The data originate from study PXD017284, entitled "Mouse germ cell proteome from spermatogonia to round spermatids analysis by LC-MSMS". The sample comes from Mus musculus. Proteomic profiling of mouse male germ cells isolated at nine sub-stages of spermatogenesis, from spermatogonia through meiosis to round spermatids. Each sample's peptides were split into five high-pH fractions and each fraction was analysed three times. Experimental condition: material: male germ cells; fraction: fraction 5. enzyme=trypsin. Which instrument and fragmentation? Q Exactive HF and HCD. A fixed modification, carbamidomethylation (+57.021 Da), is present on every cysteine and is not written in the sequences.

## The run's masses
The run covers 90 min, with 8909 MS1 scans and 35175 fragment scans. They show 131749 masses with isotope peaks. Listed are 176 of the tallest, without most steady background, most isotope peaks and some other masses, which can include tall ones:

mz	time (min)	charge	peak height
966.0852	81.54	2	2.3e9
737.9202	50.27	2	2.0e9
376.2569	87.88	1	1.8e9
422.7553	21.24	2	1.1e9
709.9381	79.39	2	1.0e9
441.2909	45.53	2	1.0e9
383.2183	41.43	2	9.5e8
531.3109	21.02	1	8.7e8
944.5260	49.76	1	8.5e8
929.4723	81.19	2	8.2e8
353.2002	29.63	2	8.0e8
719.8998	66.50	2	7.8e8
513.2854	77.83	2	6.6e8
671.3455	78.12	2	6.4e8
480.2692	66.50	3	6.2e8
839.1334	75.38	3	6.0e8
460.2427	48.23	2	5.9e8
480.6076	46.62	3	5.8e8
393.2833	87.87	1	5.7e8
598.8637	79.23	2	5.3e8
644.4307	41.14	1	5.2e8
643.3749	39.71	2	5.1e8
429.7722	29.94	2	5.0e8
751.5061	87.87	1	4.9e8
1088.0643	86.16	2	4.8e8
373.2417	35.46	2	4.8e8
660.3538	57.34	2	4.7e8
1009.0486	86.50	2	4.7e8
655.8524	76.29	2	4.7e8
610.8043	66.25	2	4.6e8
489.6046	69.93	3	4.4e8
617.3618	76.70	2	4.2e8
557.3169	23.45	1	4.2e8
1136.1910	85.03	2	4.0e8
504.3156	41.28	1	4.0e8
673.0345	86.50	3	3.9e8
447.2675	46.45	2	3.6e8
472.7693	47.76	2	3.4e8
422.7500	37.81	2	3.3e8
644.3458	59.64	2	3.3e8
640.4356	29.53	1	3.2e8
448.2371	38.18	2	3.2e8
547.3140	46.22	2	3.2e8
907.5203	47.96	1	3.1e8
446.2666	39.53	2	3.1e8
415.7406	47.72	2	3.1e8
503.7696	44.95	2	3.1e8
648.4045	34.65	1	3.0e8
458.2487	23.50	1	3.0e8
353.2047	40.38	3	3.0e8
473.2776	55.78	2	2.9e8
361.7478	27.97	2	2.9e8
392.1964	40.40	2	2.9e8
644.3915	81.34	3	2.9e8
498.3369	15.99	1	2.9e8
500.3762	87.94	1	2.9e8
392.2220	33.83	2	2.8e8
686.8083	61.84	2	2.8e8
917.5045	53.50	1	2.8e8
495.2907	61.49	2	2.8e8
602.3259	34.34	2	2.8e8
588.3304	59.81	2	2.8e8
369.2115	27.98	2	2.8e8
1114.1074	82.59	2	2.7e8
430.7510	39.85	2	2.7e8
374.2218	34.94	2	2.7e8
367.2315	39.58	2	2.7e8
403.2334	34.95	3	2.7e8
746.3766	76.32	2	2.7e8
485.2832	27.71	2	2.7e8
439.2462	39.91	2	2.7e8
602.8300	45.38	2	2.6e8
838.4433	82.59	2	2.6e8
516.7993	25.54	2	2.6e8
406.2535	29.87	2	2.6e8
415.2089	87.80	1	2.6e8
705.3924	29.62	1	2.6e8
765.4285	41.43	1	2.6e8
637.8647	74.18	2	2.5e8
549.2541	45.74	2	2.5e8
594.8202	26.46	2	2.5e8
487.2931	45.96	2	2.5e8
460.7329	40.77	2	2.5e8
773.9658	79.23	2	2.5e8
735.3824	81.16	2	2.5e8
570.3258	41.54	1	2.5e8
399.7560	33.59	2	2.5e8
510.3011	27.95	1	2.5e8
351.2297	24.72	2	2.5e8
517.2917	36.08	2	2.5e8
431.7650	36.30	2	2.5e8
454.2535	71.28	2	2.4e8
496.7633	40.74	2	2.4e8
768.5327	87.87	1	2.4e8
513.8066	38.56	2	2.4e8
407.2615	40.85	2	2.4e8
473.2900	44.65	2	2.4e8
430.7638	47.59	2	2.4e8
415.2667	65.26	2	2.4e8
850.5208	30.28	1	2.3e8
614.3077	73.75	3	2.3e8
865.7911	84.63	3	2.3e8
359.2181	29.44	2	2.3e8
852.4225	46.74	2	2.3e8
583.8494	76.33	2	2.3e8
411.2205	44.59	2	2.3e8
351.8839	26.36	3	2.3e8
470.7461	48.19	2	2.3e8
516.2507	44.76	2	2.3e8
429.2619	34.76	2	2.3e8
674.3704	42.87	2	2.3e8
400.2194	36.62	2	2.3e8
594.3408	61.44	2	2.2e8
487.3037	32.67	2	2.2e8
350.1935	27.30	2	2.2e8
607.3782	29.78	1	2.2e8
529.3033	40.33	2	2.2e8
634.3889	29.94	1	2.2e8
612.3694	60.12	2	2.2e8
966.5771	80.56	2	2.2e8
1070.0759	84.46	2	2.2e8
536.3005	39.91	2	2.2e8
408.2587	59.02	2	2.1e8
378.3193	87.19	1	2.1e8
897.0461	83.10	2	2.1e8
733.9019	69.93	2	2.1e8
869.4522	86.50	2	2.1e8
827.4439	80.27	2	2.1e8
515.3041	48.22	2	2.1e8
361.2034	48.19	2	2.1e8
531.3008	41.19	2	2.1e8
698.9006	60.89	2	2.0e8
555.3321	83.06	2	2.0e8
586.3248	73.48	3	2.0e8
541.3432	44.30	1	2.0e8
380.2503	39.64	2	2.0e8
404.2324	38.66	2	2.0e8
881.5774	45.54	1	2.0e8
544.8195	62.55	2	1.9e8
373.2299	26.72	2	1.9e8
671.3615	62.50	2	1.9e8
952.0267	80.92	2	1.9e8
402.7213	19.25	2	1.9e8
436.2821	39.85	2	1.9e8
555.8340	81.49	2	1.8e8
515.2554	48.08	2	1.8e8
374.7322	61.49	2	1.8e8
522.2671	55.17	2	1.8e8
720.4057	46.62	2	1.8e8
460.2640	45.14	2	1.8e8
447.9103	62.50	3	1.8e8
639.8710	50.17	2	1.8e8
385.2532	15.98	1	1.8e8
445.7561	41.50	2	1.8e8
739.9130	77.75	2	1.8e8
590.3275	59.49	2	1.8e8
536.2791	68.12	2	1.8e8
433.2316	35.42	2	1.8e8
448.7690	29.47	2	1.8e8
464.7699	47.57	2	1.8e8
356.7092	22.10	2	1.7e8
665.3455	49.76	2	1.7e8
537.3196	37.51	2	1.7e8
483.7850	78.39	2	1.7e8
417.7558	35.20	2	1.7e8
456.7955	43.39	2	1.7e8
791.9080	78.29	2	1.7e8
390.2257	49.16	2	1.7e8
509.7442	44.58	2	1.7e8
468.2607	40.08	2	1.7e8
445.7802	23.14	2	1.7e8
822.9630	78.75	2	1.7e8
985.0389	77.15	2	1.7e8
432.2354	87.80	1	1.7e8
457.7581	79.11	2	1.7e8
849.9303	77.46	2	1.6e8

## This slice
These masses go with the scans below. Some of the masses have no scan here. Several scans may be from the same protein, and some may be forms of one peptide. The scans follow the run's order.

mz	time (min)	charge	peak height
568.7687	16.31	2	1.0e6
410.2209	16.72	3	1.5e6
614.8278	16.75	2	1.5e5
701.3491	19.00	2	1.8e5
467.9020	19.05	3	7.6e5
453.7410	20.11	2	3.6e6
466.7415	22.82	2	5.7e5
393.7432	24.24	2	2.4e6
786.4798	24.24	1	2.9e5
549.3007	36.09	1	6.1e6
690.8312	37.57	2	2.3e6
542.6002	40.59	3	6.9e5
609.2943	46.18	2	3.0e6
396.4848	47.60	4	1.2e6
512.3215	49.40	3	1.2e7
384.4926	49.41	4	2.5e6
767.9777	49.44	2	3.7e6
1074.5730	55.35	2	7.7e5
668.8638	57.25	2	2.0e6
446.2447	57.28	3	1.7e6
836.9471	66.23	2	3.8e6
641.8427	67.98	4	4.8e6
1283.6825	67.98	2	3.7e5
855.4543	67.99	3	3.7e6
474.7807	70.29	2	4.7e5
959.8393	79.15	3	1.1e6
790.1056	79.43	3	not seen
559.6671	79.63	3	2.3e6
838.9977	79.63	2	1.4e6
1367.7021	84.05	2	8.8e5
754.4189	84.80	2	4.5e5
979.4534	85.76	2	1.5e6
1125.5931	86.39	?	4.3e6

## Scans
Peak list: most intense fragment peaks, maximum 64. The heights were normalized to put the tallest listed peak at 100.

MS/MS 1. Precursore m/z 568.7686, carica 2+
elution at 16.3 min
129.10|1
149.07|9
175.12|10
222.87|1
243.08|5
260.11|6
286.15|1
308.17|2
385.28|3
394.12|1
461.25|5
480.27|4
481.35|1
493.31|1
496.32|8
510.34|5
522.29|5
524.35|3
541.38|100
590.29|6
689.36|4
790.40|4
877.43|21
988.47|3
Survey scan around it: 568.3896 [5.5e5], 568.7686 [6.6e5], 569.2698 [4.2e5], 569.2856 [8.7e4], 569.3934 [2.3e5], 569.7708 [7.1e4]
Candidate peptides:
  MQSTVESAQR	near certain
Protein: C-1-tetrahydrofolate synthase, cytoplasmic (Mthfd1, Q922D8)
Annotated peaks:
175.12: y1
461.25: y4
590.29: y5
689.36: y6
790.40: y7
877.43: y8
260.11: b2
286.15: y2-NH3
988.47: y9-NH3
243.08: b2-NH3

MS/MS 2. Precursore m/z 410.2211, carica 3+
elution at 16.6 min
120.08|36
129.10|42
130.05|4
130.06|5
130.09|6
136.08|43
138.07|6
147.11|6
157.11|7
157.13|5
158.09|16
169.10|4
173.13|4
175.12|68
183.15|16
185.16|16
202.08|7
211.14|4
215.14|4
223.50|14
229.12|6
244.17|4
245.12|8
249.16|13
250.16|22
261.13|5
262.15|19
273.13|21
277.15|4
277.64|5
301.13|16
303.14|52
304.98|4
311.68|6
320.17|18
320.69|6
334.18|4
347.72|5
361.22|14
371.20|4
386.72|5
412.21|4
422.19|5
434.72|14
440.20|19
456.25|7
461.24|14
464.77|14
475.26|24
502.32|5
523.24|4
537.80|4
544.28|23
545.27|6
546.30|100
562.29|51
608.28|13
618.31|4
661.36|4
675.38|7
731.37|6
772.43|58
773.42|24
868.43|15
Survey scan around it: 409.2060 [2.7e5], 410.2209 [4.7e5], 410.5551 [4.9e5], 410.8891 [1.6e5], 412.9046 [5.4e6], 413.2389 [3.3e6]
Candidate peptides:
  HYRPISNVSR	near certain
Protein: Emerin (Emd, O08579)
Annotated peaks:
175.12: y1
262.15: y2
361.22: y3
475.26: y4
562.29: y5
675.38: y6
772.43: y7
386.72: y7²⁺
464.77: y8²⁺
546.30: y9²⁺
301.13: b2
229.12: b3²⁺
277.64: b4²⁺
334.18: b5²⁺
434.72: b7²⁺
157.11: y1-H2O
158.09: y1-NH3
245.12: y2-NH3
544.28: y5-H2O
456.25: y8-NH3²⁺
440.20: b3-NH3
273.13: a2
183.15: internal PI-CO
202.08: internal SN
211.14: internal PI
412.21: internal PISN
136.08: immonium Y

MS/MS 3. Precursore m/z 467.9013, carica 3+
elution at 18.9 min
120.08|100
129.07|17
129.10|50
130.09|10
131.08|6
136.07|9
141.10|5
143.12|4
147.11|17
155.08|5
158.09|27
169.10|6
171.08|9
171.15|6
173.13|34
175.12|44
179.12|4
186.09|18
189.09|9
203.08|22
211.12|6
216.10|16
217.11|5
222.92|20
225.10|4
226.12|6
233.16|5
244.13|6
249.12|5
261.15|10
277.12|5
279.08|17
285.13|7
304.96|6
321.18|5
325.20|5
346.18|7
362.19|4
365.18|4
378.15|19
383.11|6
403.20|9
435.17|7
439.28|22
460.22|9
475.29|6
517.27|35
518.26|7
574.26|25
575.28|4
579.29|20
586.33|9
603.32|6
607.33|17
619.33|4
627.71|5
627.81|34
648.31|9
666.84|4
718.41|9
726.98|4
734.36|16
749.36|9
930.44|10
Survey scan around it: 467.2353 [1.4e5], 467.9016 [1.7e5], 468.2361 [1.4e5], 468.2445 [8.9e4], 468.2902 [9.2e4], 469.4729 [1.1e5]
Candidate peptides:
  FPARPGTTGGGGGGGR	very likely
Protein: Histone-lysine N-methyltransferase 2A (Kmt2a, P55200)
Annotated peaks:
175.12: y1
346.18: y4
403.20: y5
460.22: y6
574.26: y8
930.44: y12
579.29: y14²⁺
627.81: y15²⁺
158.09: y1-NH3
216.10: internal TGG
325.20: internal PAR
120.08: immonium F

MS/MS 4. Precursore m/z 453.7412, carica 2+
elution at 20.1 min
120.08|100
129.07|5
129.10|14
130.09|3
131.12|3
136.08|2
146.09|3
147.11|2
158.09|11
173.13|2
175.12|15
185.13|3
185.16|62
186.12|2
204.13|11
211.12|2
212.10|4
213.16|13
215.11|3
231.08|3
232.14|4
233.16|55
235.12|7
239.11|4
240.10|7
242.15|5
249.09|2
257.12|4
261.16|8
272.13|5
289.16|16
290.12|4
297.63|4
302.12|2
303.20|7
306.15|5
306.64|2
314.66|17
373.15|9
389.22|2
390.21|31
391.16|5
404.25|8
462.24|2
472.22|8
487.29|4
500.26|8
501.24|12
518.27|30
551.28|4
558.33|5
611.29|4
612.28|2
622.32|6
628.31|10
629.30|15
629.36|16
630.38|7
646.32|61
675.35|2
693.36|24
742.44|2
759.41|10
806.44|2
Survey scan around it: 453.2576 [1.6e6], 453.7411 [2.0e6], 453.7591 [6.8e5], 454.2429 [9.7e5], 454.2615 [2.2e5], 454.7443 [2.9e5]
Candidate peptides:
  FLQQTGGR	near certain
Protein: Coiled-coil domain-containing protein 112 (Ccdc112, A0AUP1)
Annotated peaks:
175.12: y1
232.14: y2
289.16: y3
390.21: y4
518.27: y5
646.32: y6
759.41: y7
261.16: b2
389.22: b3
675.35: b6
158.09: y1-NH3
215.11: y2-NH3
272.13: y3-NH3
501.24: y5-NH3
628.31: y6-H2O
629.30: y6-NH3
314.66: y6-H2O²⁺
233.16: a2
242.15: internal LQ
257.12: internal QQ
120.08: immonium F

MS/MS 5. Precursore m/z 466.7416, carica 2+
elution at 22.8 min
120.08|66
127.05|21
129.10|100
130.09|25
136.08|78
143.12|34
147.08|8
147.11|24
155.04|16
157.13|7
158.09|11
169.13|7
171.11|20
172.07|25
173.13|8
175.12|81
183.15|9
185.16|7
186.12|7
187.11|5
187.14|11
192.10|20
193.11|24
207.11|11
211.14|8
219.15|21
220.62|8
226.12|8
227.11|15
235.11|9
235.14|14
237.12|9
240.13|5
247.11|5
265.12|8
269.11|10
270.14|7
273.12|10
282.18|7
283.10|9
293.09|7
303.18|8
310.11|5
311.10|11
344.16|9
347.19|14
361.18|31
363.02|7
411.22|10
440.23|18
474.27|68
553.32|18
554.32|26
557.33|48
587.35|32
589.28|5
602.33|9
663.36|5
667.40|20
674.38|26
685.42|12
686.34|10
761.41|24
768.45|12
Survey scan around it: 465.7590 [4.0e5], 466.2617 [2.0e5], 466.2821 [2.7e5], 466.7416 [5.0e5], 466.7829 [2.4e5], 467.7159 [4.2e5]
Candidate peptides:
  GNSSIIADR	near certain
Protein: C-1-tetrahydrofolate synthase, cytoplasmic (Mthfd1, Q922D8)
Annotated peaks:
175.12: y1
361.18: y3
474.27: y4
587.35: y5
674.38: y6
761.41: y7
172.07: b2
158.09: y1-NH3
273.12: y2-NH3
344.16: y3-NH3
155.04: b2-NH3

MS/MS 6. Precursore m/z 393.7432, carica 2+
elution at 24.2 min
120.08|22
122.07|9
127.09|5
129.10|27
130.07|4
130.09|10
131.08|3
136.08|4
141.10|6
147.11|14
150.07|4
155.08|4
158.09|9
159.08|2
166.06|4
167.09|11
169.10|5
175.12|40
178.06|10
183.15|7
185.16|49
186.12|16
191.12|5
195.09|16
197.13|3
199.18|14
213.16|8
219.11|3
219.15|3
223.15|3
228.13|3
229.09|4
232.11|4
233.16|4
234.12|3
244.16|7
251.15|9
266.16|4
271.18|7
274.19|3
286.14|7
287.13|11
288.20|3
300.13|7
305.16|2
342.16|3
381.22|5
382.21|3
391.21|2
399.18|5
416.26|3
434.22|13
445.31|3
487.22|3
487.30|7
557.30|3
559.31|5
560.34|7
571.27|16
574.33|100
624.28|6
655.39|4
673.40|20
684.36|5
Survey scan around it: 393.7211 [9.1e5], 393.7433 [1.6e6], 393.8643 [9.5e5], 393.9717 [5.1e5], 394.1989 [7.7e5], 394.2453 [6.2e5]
Candidate peptides:
  LVSAQIR	near certain
Protein: C-1-tetrahydrofolate synthase, cytoplasmic (Mthfd1, Q922D8)
Annotated peaks:
175.12: y1
288.20: y2
416.26: y3
487.30: y4
574.33: y5
673.40: y6
213.16: b2
158.09: y1-NH3
271.18: y2-NH3
557.30: y5-NH3
655.39: y6-H2O
185.16: a2
131.08: internal SA-CO
159.08: internal SA
287.13: internal SAQ
Probably co-isolated: GHFGPIHCVR (3+), giving b2 195.09, y2 274.19, b3 342.16, b4 399.18, y3 434.22, y4 571.27, y5 684.36

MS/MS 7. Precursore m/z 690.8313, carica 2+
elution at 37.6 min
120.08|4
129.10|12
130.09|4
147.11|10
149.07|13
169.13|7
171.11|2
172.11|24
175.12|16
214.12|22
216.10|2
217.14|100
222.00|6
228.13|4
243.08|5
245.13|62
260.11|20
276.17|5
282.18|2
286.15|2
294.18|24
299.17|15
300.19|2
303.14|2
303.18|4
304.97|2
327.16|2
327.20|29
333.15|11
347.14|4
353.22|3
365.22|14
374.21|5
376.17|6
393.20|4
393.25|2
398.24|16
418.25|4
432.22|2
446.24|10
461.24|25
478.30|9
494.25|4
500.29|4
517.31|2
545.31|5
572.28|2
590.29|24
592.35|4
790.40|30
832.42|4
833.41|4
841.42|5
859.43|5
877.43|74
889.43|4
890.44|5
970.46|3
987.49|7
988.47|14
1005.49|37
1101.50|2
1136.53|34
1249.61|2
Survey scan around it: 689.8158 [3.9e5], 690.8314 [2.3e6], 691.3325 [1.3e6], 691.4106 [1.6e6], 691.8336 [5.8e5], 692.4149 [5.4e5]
Compared with scan 1, the neutral mass is about 244.13 Da heavier. The peaks in common include scan 1's y1, y4, y5, y7 and y8.
Candidate peptides:
  MLMQSTVESAQR	near certain
Protein: C-1-tetrahydrofolate synthase, cytoplasmic (Mthfd1, Q922D8)
Annotated peaks:
175.12: y1
303.18: y2
374.21: y3
461.24: y4
590.29: y5
790.40: y7
877.43: y8
1005.49: y9
1136.53: y10
1249.61: y11
245.13: b2
376.17: b3
286.15: y2-NH3
572.28: y5-H2O
859.43: y8-H2O
987.49: y9-H2O
988.47: y9-NH3
494.25: y9-H2O²⁺
217.14: a2
216.10: internal QS
260.11: internal MQ
347.14: internal MQS

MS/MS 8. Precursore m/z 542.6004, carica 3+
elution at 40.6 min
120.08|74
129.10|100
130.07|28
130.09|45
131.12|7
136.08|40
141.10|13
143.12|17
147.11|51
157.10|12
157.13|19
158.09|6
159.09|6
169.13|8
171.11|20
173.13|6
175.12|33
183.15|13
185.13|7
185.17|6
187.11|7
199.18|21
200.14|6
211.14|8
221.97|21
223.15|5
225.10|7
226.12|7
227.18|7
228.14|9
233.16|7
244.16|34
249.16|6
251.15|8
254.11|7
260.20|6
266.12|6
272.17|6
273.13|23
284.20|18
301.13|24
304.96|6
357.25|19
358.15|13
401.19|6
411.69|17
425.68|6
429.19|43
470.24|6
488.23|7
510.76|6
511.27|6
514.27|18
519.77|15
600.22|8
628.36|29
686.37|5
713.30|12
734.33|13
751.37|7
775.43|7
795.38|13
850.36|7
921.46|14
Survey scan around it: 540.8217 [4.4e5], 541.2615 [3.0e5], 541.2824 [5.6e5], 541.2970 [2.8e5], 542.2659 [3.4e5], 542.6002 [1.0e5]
Candidate peptides:
  SCSHQLHFPSSPLK with an M+1 precursor	near certain
Protein: N-acetyltransferase ESCO2 (Esco2, Q8CIB9)
Annotated peaks:
147.11: y1
260.20: y2
357.25: y3
628.36: y6
775.43: y7
600.22: b5
713.30: b6
850.36: b7
425.68: b7²⁺
129.10: y1-H2O
130.09: y1-NH3
120.08: immonium F

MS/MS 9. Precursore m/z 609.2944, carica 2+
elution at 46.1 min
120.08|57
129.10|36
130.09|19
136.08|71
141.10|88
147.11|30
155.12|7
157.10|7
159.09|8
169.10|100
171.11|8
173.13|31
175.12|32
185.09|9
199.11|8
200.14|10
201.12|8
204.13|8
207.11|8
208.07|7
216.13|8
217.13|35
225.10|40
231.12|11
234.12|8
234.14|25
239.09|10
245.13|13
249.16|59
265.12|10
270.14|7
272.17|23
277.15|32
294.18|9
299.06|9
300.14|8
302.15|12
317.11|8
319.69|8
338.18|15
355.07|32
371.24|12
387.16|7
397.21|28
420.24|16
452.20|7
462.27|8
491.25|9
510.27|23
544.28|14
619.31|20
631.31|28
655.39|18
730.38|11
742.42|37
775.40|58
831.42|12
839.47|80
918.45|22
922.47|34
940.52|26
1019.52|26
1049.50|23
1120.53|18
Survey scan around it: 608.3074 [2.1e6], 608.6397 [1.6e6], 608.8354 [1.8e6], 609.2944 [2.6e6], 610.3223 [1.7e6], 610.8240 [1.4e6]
Candidate peptides:
  PAMSTVSFYSK	near certain
Protein: N-acetyltransferase ESCO2 (Esco2, Q8CIB9)
Annotated peaks:
147.11: y1
234.14: y2
397.21: y3
544.28: y4
631.31: y5
730.38: y6
831.42: y7
918.45: y8
1049.50: y9
1120.53: y10
169.10: b2
300.14: b3
387.16: b4
129.10: y1-H2O
130.09: y1-NH3
216.13: y2-H2O
141.10: a2
120.08: immonium F
136.08: immonium Y

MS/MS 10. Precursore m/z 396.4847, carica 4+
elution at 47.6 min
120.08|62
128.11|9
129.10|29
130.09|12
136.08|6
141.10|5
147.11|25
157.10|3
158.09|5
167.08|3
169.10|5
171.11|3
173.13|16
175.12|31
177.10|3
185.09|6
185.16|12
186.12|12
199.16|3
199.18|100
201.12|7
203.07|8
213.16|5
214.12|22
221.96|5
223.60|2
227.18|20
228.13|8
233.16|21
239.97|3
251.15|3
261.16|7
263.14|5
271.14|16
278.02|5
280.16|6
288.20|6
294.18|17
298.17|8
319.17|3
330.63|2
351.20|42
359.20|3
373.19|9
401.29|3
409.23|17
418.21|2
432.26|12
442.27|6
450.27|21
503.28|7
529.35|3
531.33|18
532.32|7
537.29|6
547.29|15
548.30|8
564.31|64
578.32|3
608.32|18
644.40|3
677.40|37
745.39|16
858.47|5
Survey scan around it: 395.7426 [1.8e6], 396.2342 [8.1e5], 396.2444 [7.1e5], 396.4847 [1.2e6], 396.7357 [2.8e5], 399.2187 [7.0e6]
Candidate peptides:
  LLVTPSLLHAQPHR with an M+1 precursor	near certain
Protein: Round spermatid basic protein 1-like (Rsbn1l, D3Z0K6)
Annotated peaks:
175.12: y1
409.23: y3
537.29: y4
608.32: y5
745.39: y6
373.19: y6²⁺
858.47: y7
578.32: y10²⁺
227.18: b2
158.09: y1-NH3
199.18: a2
280.16: internal VTP-H2O
298.17: internal VTP

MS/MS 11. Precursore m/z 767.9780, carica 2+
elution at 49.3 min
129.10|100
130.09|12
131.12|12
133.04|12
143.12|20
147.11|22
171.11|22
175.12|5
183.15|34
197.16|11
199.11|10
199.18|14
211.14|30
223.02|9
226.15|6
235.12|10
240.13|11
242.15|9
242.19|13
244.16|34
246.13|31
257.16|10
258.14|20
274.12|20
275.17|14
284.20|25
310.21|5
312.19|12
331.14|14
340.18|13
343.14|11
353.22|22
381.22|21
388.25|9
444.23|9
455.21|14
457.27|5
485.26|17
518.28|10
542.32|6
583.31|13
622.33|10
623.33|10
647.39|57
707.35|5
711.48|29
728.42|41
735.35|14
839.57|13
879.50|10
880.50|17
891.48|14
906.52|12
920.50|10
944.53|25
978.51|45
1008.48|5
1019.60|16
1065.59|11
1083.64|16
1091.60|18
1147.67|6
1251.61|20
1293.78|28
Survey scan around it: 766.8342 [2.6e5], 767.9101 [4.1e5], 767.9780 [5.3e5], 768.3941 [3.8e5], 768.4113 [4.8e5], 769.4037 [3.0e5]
Candidate peptides:
  KLPLEDKPLLLQK	near certain
Protein: N-acetyltransferase ESCO2 (Esco2, Q8CIB9)
Annotated peaks:
147.11: y1
275.17: y2
388.25: y3
711.48: y6
839.57: y7
1083.64: y9
542.32: y9²⁺
1293.78: y11
647.39: y11²⁺
242.19: b2
129.10: y1-H2O
130.09: y1-NH3
257.16: y2-H2O
258.14: y2-NH3
340.18: b6-NH3²⁺
455.21: internal PLED
583.31: internal PLEDK

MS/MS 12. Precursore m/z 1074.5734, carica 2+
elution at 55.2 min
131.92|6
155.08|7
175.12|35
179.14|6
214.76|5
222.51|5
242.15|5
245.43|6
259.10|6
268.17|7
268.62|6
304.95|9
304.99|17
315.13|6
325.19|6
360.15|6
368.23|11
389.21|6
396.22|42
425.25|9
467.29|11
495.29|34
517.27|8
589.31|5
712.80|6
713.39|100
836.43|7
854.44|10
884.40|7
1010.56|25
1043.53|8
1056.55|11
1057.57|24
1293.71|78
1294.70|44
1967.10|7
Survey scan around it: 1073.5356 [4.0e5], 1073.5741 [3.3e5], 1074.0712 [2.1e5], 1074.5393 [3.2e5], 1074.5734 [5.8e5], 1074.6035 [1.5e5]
Candidate peptides:
  NSGTPGLQVPVSPTVPVQNQK with an M+1 precursor	very likely
Protein: Histone-lysine N-methyltransferase 2A (Kmt2a, P55200)
Annotated peaks:
389.21: y3
517.27: y4
713.39: y6
1010.56: y9
1293.71: y12
259.10: b3
360.15: b4
854.44: b9
836.43: b9-H2O
155.08: internal PG
242.15: internal LQ
268.17: internal PGL
325.19: internal QVP
396.22: internal PGLQ
495.29: internal PGLQV

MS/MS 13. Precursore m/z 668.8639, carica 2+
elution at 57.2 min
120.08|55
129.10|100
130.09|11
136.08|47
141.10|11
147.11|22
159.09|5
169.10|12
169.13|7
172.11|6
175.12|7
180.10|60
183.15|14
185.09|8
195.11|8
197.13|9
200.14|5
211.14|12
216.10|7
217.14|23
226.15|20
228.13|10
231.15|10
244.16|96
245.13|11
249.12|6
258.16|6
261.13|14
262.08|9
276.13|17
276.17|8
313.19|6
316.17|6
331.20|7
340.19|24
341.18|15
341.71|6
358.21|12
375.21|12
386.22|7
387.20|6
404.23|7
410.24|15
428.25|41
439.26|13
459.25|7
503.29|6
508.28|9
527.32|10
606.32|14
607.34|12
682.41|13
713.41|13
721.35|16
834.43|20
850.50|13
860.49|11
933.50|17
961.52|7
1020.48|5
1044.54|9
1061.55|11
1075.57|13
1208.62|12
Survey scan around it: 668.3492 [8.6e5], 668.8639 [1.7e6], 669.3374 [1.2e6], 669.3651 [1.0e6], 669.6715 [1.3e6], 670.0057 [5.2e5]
Candidate peptides:
  KFQVLDFTNPK	near certain
Protein: Large ribosomal subunit protein uL1m (Mrpl1, Q99N96)
Annotated peaks:
147.11: y1
244.16: y2
358.21: y3
459.25: y4
606.32: y5
721.35: y6
834.43: y7
933.50: y8
1061.55: y9
1208.62: y10
276.17: b2
404.23: b3
503.29: b4
129.10: y1-H2O
130.09: y1-NH3
226.15: y2-H2O
341.18: y3-NH3
1044.54: y9-NH3
258.16: b2-H2O
386.22: b3-H2O
387.20: b3-NH3
961.52: b8-H2O
120.08: immonium F
Probably co-isolated: IM(+15.99)NTFSVVPSPK (2+), giving b2 261.13, y3 331.20, y4 428.25, y5 527.32, y7 713.41, y8 860.49, y10 1075.57

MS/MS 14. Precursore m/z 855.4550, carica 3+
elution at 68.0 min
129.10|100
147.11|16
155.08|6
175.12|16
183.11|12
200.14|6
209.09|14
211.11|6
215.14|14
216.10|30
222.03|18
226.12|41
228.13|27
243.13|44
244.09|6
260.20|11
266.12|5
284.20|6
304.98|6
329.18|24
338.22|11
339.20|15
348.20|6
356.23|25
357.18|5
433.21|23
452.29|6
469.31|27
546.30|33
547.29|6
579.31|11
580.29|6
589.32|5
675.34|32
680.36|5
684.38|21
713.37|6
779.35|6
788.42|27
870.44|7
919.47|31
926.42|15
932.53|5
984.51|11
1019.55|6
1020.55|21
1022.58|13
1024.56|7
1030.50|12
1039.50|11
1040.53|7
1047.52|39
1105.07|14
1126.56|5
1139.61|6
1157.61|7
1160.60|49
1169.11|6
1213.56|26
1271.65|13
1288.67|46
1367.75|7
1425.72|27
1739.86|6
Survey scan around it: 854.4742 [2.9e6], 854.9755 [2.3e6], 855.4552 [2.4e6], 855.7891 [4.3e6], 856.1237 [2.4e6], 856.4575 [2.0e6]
Candidate peptides:
  INKIENISNLHQLQMLELGSNR	near certain
Protein: Protein phosphatase 1 regulatory subunit 7 (Ppp1r7, Q3UM45)
Annotated peaks:
175.12: y1
433.21: y4
546.30: y5
675.34: y6
788.42: y7
919.47: y8
1047.52: y9
1160.60: y10
1288.67: y11
1425.72: y12
713.37: y12²⁺
1739.86: y15
870.44: y15²⁺
1105.07: y19²⁺
1169.11: y20²⁺
228.13: b2
356.23: b3
469.31: b4
1030.50: y9-NH3
1271.65: y11-NH3
211.11: b2-NH3
338.22: b3-H2O
339.20: b3-NH3
452.29: b4-NH3
200.14: a2
215.14: internal IE-CO
216.10: internal EN-CO
243.13: internal IE
244.09: internal EN
266.12: internal HQ
357.18: internal IEN
Probably co-isolated: LGNTISSLFGGGTSSDAK (2+), giving y1 147.11, y9 779.35, y10 926.42, y11 1039.50, y13 1213.56

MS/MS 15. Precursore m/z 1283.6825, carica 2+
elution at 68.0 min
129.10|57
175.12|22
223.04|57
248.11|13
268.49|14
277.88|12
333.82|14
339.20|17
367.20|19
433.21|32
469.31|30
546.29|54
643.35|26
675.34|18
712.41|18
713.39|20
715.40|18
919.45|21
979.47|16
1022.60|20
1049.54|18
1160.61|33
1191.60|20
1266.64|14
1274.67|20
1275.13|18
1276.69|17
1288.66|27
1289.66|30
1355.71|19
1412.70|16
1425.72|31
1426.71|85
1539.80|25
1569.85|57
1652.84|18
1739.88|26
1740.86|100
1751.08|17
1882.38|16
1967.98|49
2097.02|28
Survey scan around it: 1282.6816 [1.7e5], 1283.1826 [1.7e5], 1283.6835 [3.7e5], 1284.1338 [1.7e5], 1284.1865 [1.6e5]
Candidate peptides:
  INKIENISNLHQLQMLELGSNR with an M+2 precursor	near certain
Protein: Protein phosphatase 1 regulatory subunit 7 (Ppp1r7, Q3UM45)
Annotated peaks:
175.12: y1
433.21: y4
546.29: y5
675.34: y6
919.45: y8
1160.61: y10
1288.66: y11
1425.72: y12
1652.84: y14
1739.88: y15
469.31: b4
1276.69: b11
339.20: b3-NH3
1289.66: y11 M+1
1426.71: y12 M+1

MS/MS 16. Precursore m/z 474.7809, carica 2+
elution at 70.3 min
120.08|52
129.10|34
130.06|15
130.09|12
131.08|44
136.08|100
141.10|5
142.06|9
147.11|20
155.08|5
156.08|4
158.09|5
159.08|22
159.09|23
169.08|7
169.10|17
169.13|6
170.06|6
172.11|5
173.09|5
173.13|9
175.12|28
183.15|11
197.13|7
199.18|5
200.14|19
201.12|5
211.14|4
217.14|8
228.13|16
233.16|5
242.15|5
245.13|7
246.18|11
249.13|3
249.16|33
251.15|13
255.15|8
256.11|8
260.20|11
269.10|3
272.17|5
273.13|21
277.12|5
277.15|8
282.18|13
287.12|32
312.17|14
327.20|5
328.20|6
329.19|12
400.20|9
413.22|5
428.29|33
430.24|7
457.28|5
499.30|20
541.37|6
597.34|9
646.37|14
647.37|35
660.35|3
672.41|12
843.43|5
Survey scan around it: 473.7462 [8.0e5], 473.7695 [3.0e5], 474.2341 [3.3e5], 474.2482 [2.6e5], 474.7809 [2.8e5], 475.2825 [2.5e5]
Candidate peptides:
  YLMLPALK	near certain
Protein: Immunoglobulin (CD79A) binding protein 1b (Igbp1b, A0A0B4J1F7)
Annotated peaks:
147.11: y1
260.20: y2
428.29: y4
541.37: y5
672.41: y6
277.15: b2
129.10: y1-H2O
130.09: y1-NH3
249.16: a2
282.18: internal LPA
413.22: internal MLPA
136.08: immonium Y

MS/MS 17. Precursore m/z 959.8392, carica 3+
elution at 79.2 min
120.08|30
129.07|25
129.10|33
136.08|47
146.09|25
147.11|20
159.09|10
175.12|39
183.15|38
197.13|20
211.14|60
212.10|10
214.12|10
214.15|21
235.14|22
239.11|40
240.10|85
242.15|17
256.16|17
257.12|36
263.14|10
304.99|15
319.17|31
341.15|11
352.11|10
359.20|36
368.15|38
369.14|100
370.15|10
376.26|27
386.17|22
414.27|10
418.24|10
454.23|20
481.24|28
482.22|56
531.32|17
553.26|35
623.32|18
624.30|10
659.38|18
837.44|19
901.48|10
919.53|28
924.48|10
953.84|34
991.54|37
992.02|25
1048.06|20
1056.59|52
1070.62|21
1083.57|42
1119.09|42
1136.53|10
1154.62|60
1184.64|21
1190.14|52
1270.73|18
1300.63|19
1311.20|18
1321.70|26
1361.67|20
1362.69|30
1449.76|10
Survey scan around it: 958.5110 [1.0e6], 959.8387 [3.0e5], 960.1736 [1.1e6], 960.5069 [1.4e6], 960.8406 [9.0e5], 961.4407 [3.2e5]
Candidate peptides:
  QQELAAAALYQQLQHQHFLQLVGSR	near certain
Protein: GRB10-interacting GYF protein 1 (Gigyf1, Q99MR1)
Annotated peaks:
175.12: y1
319.17: y3
418.24: y4
531.32: y5
659.38: y6
919.53: y8
1056.59: y9
1184.64: y10
1321.70: y11
1449.76: y12
991.54: y16²⁺
1048.06: y17²⁺
1083.57: y18²⁺
1119.09: y19²⁺
1154.62: y20²⁺
1190.14: y21²⁺
1311.20: y23²⁺
257.12: b2
386.17: b3
837.44: y14-NH3²⁺
901.48: y15-NH3²⁺
239.11: b2-H2O
240.10: b2-NH3
368.15: b3-H2O
369.14: b3-NH3
481.24: b4-H2O
482.22: b4-NH3
553.26: b5-NH3
623.32: b6-H2O
624.30: b6-NH3
953.84: prec-H2O³⁺
214.12: internal AAA
214.15: internal QL-CO
242.15: internal QL
256.16: internal LAA
120.08: immonium F
136.08: immonium Y

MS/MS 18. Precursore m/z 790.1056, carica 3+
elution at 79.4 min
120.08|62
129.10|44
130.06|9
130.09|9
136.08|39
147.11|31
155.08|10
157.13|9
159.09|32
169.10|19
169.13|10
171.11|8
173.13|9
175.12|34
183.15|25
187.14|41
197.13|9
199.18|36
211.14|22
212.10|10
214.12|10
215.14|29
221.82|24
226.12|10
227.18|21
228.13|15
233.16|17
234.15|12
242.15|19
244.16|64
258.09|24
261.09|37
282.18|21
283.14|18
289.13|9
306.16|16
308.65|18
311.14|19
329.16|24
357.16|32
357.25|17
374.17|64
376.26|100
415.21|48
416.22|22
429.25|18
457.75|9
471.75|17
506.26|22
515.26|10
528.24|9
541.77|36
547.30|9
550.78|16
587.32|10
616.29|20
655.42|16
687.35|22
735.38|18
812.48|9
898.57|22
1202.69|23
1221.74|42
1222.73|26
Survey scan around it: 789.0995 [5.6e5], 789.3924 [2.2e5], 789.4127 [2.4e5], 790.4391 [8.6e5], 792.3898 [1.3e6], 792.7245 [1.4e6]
Candidate peptides:
  HGNLGHVNISAIQEPLAFILPK	very likely
Protein: Conserved oligomeric Golgi complex subunit 8 (Cog8, Q9JJA2)
Annotated peaks:
147.11: y1
244.16: y2
357.25: y3
898.57: y8
616.29: b6
308.65: b6²⁺
415.21: b8²⁺
471.75: b9²⁺
515.26: b10²⁺
550.78: b11²⁺
129.10: y1-H2O
130.09: y1-NH3
506.26: b10-H2O²⁺
541.77: b11-H2O²⁺
282.18: internal PLA
429.25: internal PLAF
655.42: internal PLAFIL
120.08: immonium F

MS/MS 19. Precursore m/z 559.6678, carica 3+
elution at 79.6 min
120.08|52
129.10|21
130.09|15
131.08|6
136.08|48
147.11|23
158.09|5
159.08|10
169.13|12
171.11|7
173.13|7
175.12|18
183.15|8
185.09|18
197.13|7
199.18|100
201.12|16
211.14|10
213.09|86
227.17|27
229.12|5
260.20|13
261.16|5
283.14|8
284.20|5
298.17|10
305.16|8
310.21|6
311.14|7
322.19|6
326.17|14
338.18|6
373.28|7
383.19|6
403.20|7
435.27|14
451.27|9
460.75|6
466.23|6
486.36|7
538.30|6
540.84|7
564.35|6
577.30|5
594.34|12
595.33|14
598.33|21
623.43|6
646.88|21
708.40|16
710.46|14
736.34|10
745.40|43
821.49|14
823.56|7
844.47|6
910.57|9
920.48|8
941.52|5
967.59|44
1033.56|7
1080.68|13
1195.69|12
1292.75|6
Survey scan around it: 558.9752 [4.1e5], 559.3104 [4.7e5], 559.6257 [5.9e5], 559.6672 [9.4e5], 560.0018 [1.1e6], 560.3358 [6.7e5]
Candidate peptides:
  LLGTPDIGSISHLLIK	near certain
Protein: Histone-lysine N-methyltransferase 2A (Kmt2a, P55200)
Annotated peaks:
147.11: y1
260.20: y2
373.28: y3
486.36: y4
623.43: y5
710.46: y6
910.57: y8
967.59: y9
1080.68: y10
540.84: y10²⁺
1195.69: y11
1292.75: y12
646.88: y12²⁺
227.17: b2
284.20: b3
129.10: y1-H2O
130.09: y1-NH3
199.18: a2
326.17: internal PDI
338.18: internal ISH
383.19: internal PDIG
451.27: internal ISHL
Probably co-isolated: LDKESYPVFYLFR (3+), giving y1 175.12, b2 229.12, y2 322.19, y3 435.27, y4 598.33, b6 736.34, y5 745.40, y6 844.47, y7 941.52

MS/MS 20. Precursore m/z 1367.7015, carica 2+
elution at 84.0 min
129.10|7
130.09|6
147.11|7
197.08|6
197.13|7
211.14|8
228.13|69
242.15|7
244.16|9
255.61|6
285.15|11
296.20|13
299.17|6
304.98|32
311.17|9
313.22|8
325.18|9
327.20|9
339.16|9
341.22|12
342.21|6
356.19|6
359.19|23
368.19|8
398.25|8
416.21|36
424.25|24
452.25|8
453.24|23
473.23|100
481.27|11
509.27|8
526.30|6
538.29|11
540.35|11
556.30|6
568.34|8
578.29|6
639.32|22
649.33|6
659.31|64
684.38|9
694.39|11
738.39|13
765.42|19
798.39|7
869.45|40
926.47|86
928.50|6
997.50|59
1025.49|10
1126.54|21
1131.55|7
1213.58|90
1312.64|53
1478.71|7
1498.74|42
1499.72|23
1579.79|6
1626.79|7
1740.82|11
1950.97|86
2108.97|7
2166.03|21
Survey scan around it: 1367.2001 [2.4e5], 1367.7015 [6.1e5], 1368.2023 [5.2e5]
Candidate peptides:
  VQLGGLGSAPLNQWVSEAGPLWGGPDK with an M+1 precursor	near certain
Protein: GRB10-interacting GYF protein 1 (Gigyf1, Q99MR1)
Annotated peaks:
147.11: y1
359.19: y3
416.21: y4
473.23: y5
659.31: y6
869.45: y8
926.47: y9
997.50: y10
1126.54: y11
1213.58: y12
1312.64: y13
1498.74: y14
1626.79: y15
1740.82: y16
1950.97: y18
2166.03: y21
228.13: b2
341.22: b3
398.25: b4
568.34: b6
129.10: y1-H2O
130.09: y1-NH3
1131.55: y22-NH3²⁺
694.39: b8-H2O
765.42: b9-H2O
313.22: a3
211.14: internal PL
242.15: internal QL
285.15: internal GGLG
325.18: internal PLN
356.19: internal LNQ
453.24: internal PLNQ
639.32: internal PLNQW
738.39: internal PLNQWV

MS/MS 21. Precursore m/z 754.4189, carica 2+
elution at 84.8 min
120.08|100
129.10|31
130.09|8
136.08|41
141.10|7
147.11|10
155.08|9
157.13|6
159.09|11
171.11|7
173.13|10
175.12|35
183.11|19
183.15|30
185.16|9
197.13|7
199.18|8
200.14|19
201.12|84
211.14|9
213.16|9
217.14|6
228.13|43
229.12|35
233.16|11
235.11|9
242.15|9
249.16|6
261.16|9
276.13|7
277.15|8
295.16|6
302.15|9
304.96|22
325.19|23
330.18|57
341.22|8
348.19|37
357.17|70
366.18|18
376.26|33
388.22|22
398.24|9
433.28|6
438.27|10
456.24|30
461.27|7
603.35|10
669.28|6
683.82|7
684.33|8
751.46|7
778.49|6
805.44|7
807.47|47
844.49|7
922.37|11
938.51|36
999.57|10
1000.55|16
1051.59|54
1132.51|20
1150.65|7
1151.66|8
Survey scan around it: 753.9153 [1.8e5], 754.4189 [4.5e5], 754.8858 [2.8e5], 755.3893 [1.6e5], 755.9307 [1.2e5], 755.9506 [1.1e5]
Candidate peptides:
  DIQVLMGSLVYLR with an M+1 precursor	near certain
Protein: E3 ubiquitin-protein ligase RMND5A (Rmnd5a, Q80YQ8)
Annotated peaks:
175.12: y1
807.47: y7
938.51: y8
1051.59: y9
1150.65: y10
229.12: b2
357.17: b3
456.24: b4
201.12: a2
341.22: internal IQV
136.08: immonium Y

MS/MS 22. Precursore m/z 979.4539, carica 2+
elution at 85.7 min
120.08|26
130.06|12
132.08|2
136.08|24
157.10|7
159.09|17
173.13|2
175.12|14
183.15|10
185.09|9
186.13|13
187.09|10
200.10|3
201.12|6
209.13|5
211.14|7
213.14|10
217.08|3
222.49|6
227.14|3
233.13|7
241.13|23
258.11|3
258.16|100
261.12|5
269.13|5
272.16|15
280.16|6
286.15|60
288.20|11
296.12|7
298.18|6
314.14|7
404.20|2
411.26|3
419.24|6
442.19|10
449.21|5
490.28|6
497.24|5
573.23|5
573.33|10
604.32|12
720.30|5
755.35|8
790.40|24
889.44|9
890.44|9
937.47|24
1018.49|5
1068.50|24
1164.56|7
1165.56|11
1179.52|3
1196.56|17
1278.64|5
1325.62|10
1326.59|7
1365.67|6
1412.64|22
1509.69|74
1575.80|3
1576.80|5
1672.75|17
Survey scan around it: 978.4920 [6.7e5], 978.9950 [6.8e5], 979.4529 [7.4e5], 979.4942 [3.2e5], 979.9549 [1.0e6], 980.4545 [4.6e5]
Candidate peptides:
  WVYPSEQMFWNAMLR	near certain
Protein: Holocytochrome c-type synthase (Hccs, P53702)
Annotated peaks:
175.12: y1
288.20: y2
419.24: y3
490.28: y4
604.32: y5
790.40: y6
937.47: y7
1068.50: y8
1196.56: y9
1325.62: y10
1412.64: y11
1509.69: y12
755.35: y12²⁺
1672.75: y13
286.15: b2
449.21: b3
258.16: a2
157.10: internal PS-CO
185.09: internal PS
217.08: internal SE
233.13: internal YP-CO
261.12: internal YP
296.12: internal PSE-H2O
314.14: internal PSE
442.19: internal PSEQ
573.23: internal PSEQM
720.30: internal PSEQMF
120.08: immonium F
136.08: immonium Y
159.09: immonium W

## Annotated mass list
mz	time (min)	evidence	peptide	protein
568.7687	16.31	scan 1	MQSTVESAQR	Mthfd1
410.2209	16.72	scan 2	HYRPISNVSR	Emd
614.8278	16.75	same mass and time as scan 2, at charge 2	HYRPISNVSR	Emd
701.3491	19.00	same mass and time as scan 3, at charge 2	FPARPGTTGGGGGGGR	Kmt2a
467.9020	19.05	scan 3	FPARPGTTGGGGGGGR	Kmt2a
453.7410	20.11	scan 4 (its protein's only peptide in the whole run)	FLQQTGGR	Ccdc112 (rests on one peptide)
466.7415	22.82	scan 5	GNSSIIADR	Mthfd1
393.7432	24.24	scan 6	LVSAQIR	Mthfd1
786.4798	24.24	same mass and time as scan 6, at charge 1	LVSAQIR	Mthfd1
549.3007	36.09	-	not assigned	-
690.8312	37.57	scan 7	MLMQSTVESAQR	Mthfd1
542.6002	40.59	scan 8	SCSHQLHFPSSPLK with an M+1 precursor	Esco2
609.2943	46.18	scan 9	PAMSTVSFYSK	Esco2
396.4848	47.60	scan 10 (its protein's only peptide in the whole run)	LLVTPSLLHAQPHR with an M+1 precursor	Rsbn1l (rests on one peptide)
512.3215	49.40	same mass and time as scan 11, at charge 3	KLPLEDKPLLLQK	Esco2
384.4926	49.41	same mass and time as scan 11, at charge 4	KLPLEDKPLLLQK	Esco2
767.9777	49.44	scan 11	KLPLEDKPLLLQK	Esco2
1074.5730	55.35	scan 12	NSGTPGLQVPVSPTVPVQNQK with an M+1 precursor	Kmt2a
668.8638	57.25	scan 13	KFQVLDFTNPK	Mrpl1
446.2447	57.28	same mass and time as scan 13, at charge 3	KFQVLDFTNPK	Mrpl1
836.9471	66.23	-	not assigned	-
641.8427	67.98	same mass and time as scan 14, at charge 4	INKIENISNLHQLQMLELGSNR	Ppp1r7
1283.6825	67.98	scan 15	INKIENISNLHQLQMLELGSNR with an M+2 precursor	Ppp1r7
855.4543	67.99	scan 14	INKIENISNLHQLQMLELGSNR	Ppp1r7
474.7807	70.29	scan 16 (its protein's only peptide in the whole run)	YLMLPALK	Igbp1b (rests on one peptide)
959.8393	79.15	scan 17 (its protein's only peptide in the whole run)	QQELAAAALYQQLQHQHFLQLVGSR	Gigyf1 (rests on one peptide)
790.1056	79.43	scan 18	HGNLGHVNISAIQEPLAFILPK	Cog8
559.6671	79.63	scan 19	LLGTPDIGSISHLLIK	Kmt2a
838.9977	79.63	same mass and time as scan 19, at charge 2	LLGTPDIGSISHLLIK	Kmt2a
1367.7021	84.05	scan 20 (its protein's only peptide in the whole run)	VQLGGLGSAPLNQWVSEAGPLWGGPDK with an M+1 precursor	Gigyf1 (rests on one peptide)
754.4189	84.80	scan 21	DIQVLMGSLVYLR with an M+1 precursor	Rmnd5a
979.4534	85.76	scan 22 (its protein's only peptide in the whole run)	WVYPSEQMFWNAMLR	Hccs (rests on one peptide)
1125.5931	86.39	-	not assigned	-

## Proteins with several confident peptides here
- Scans 1, 5, 6 and 7: 4 peptides of C-1-tetrahydrofolate synthase, cytoplasmic (Mthfd1, Q922D8). These scans cover residues 11-17, 282-293 and 645-653 of its 935 residues.
- Scans 3, 12 and 19: 3 peptides of Histone-lysine N-methyltransferase 2A (Kmt2a, P55200). These scans cover residues 9-24, 3021-3041 and 3366-3381 of its 3966 residues.
- Scans 8, 9 and 11: 3 peptides of N-acetyltransferase ESCO2 (Esco2, Q8CIB9). These scans cover residues 58-71, 89-99 and 231-243 of its 592 residues.
- Scans 17 and 20: 2 peptides of GRB10-interacting GYF protein 1 (Gigyf1, Q99MR1). These scans cover residues 556-580 and 804-830 of its 1044 residues.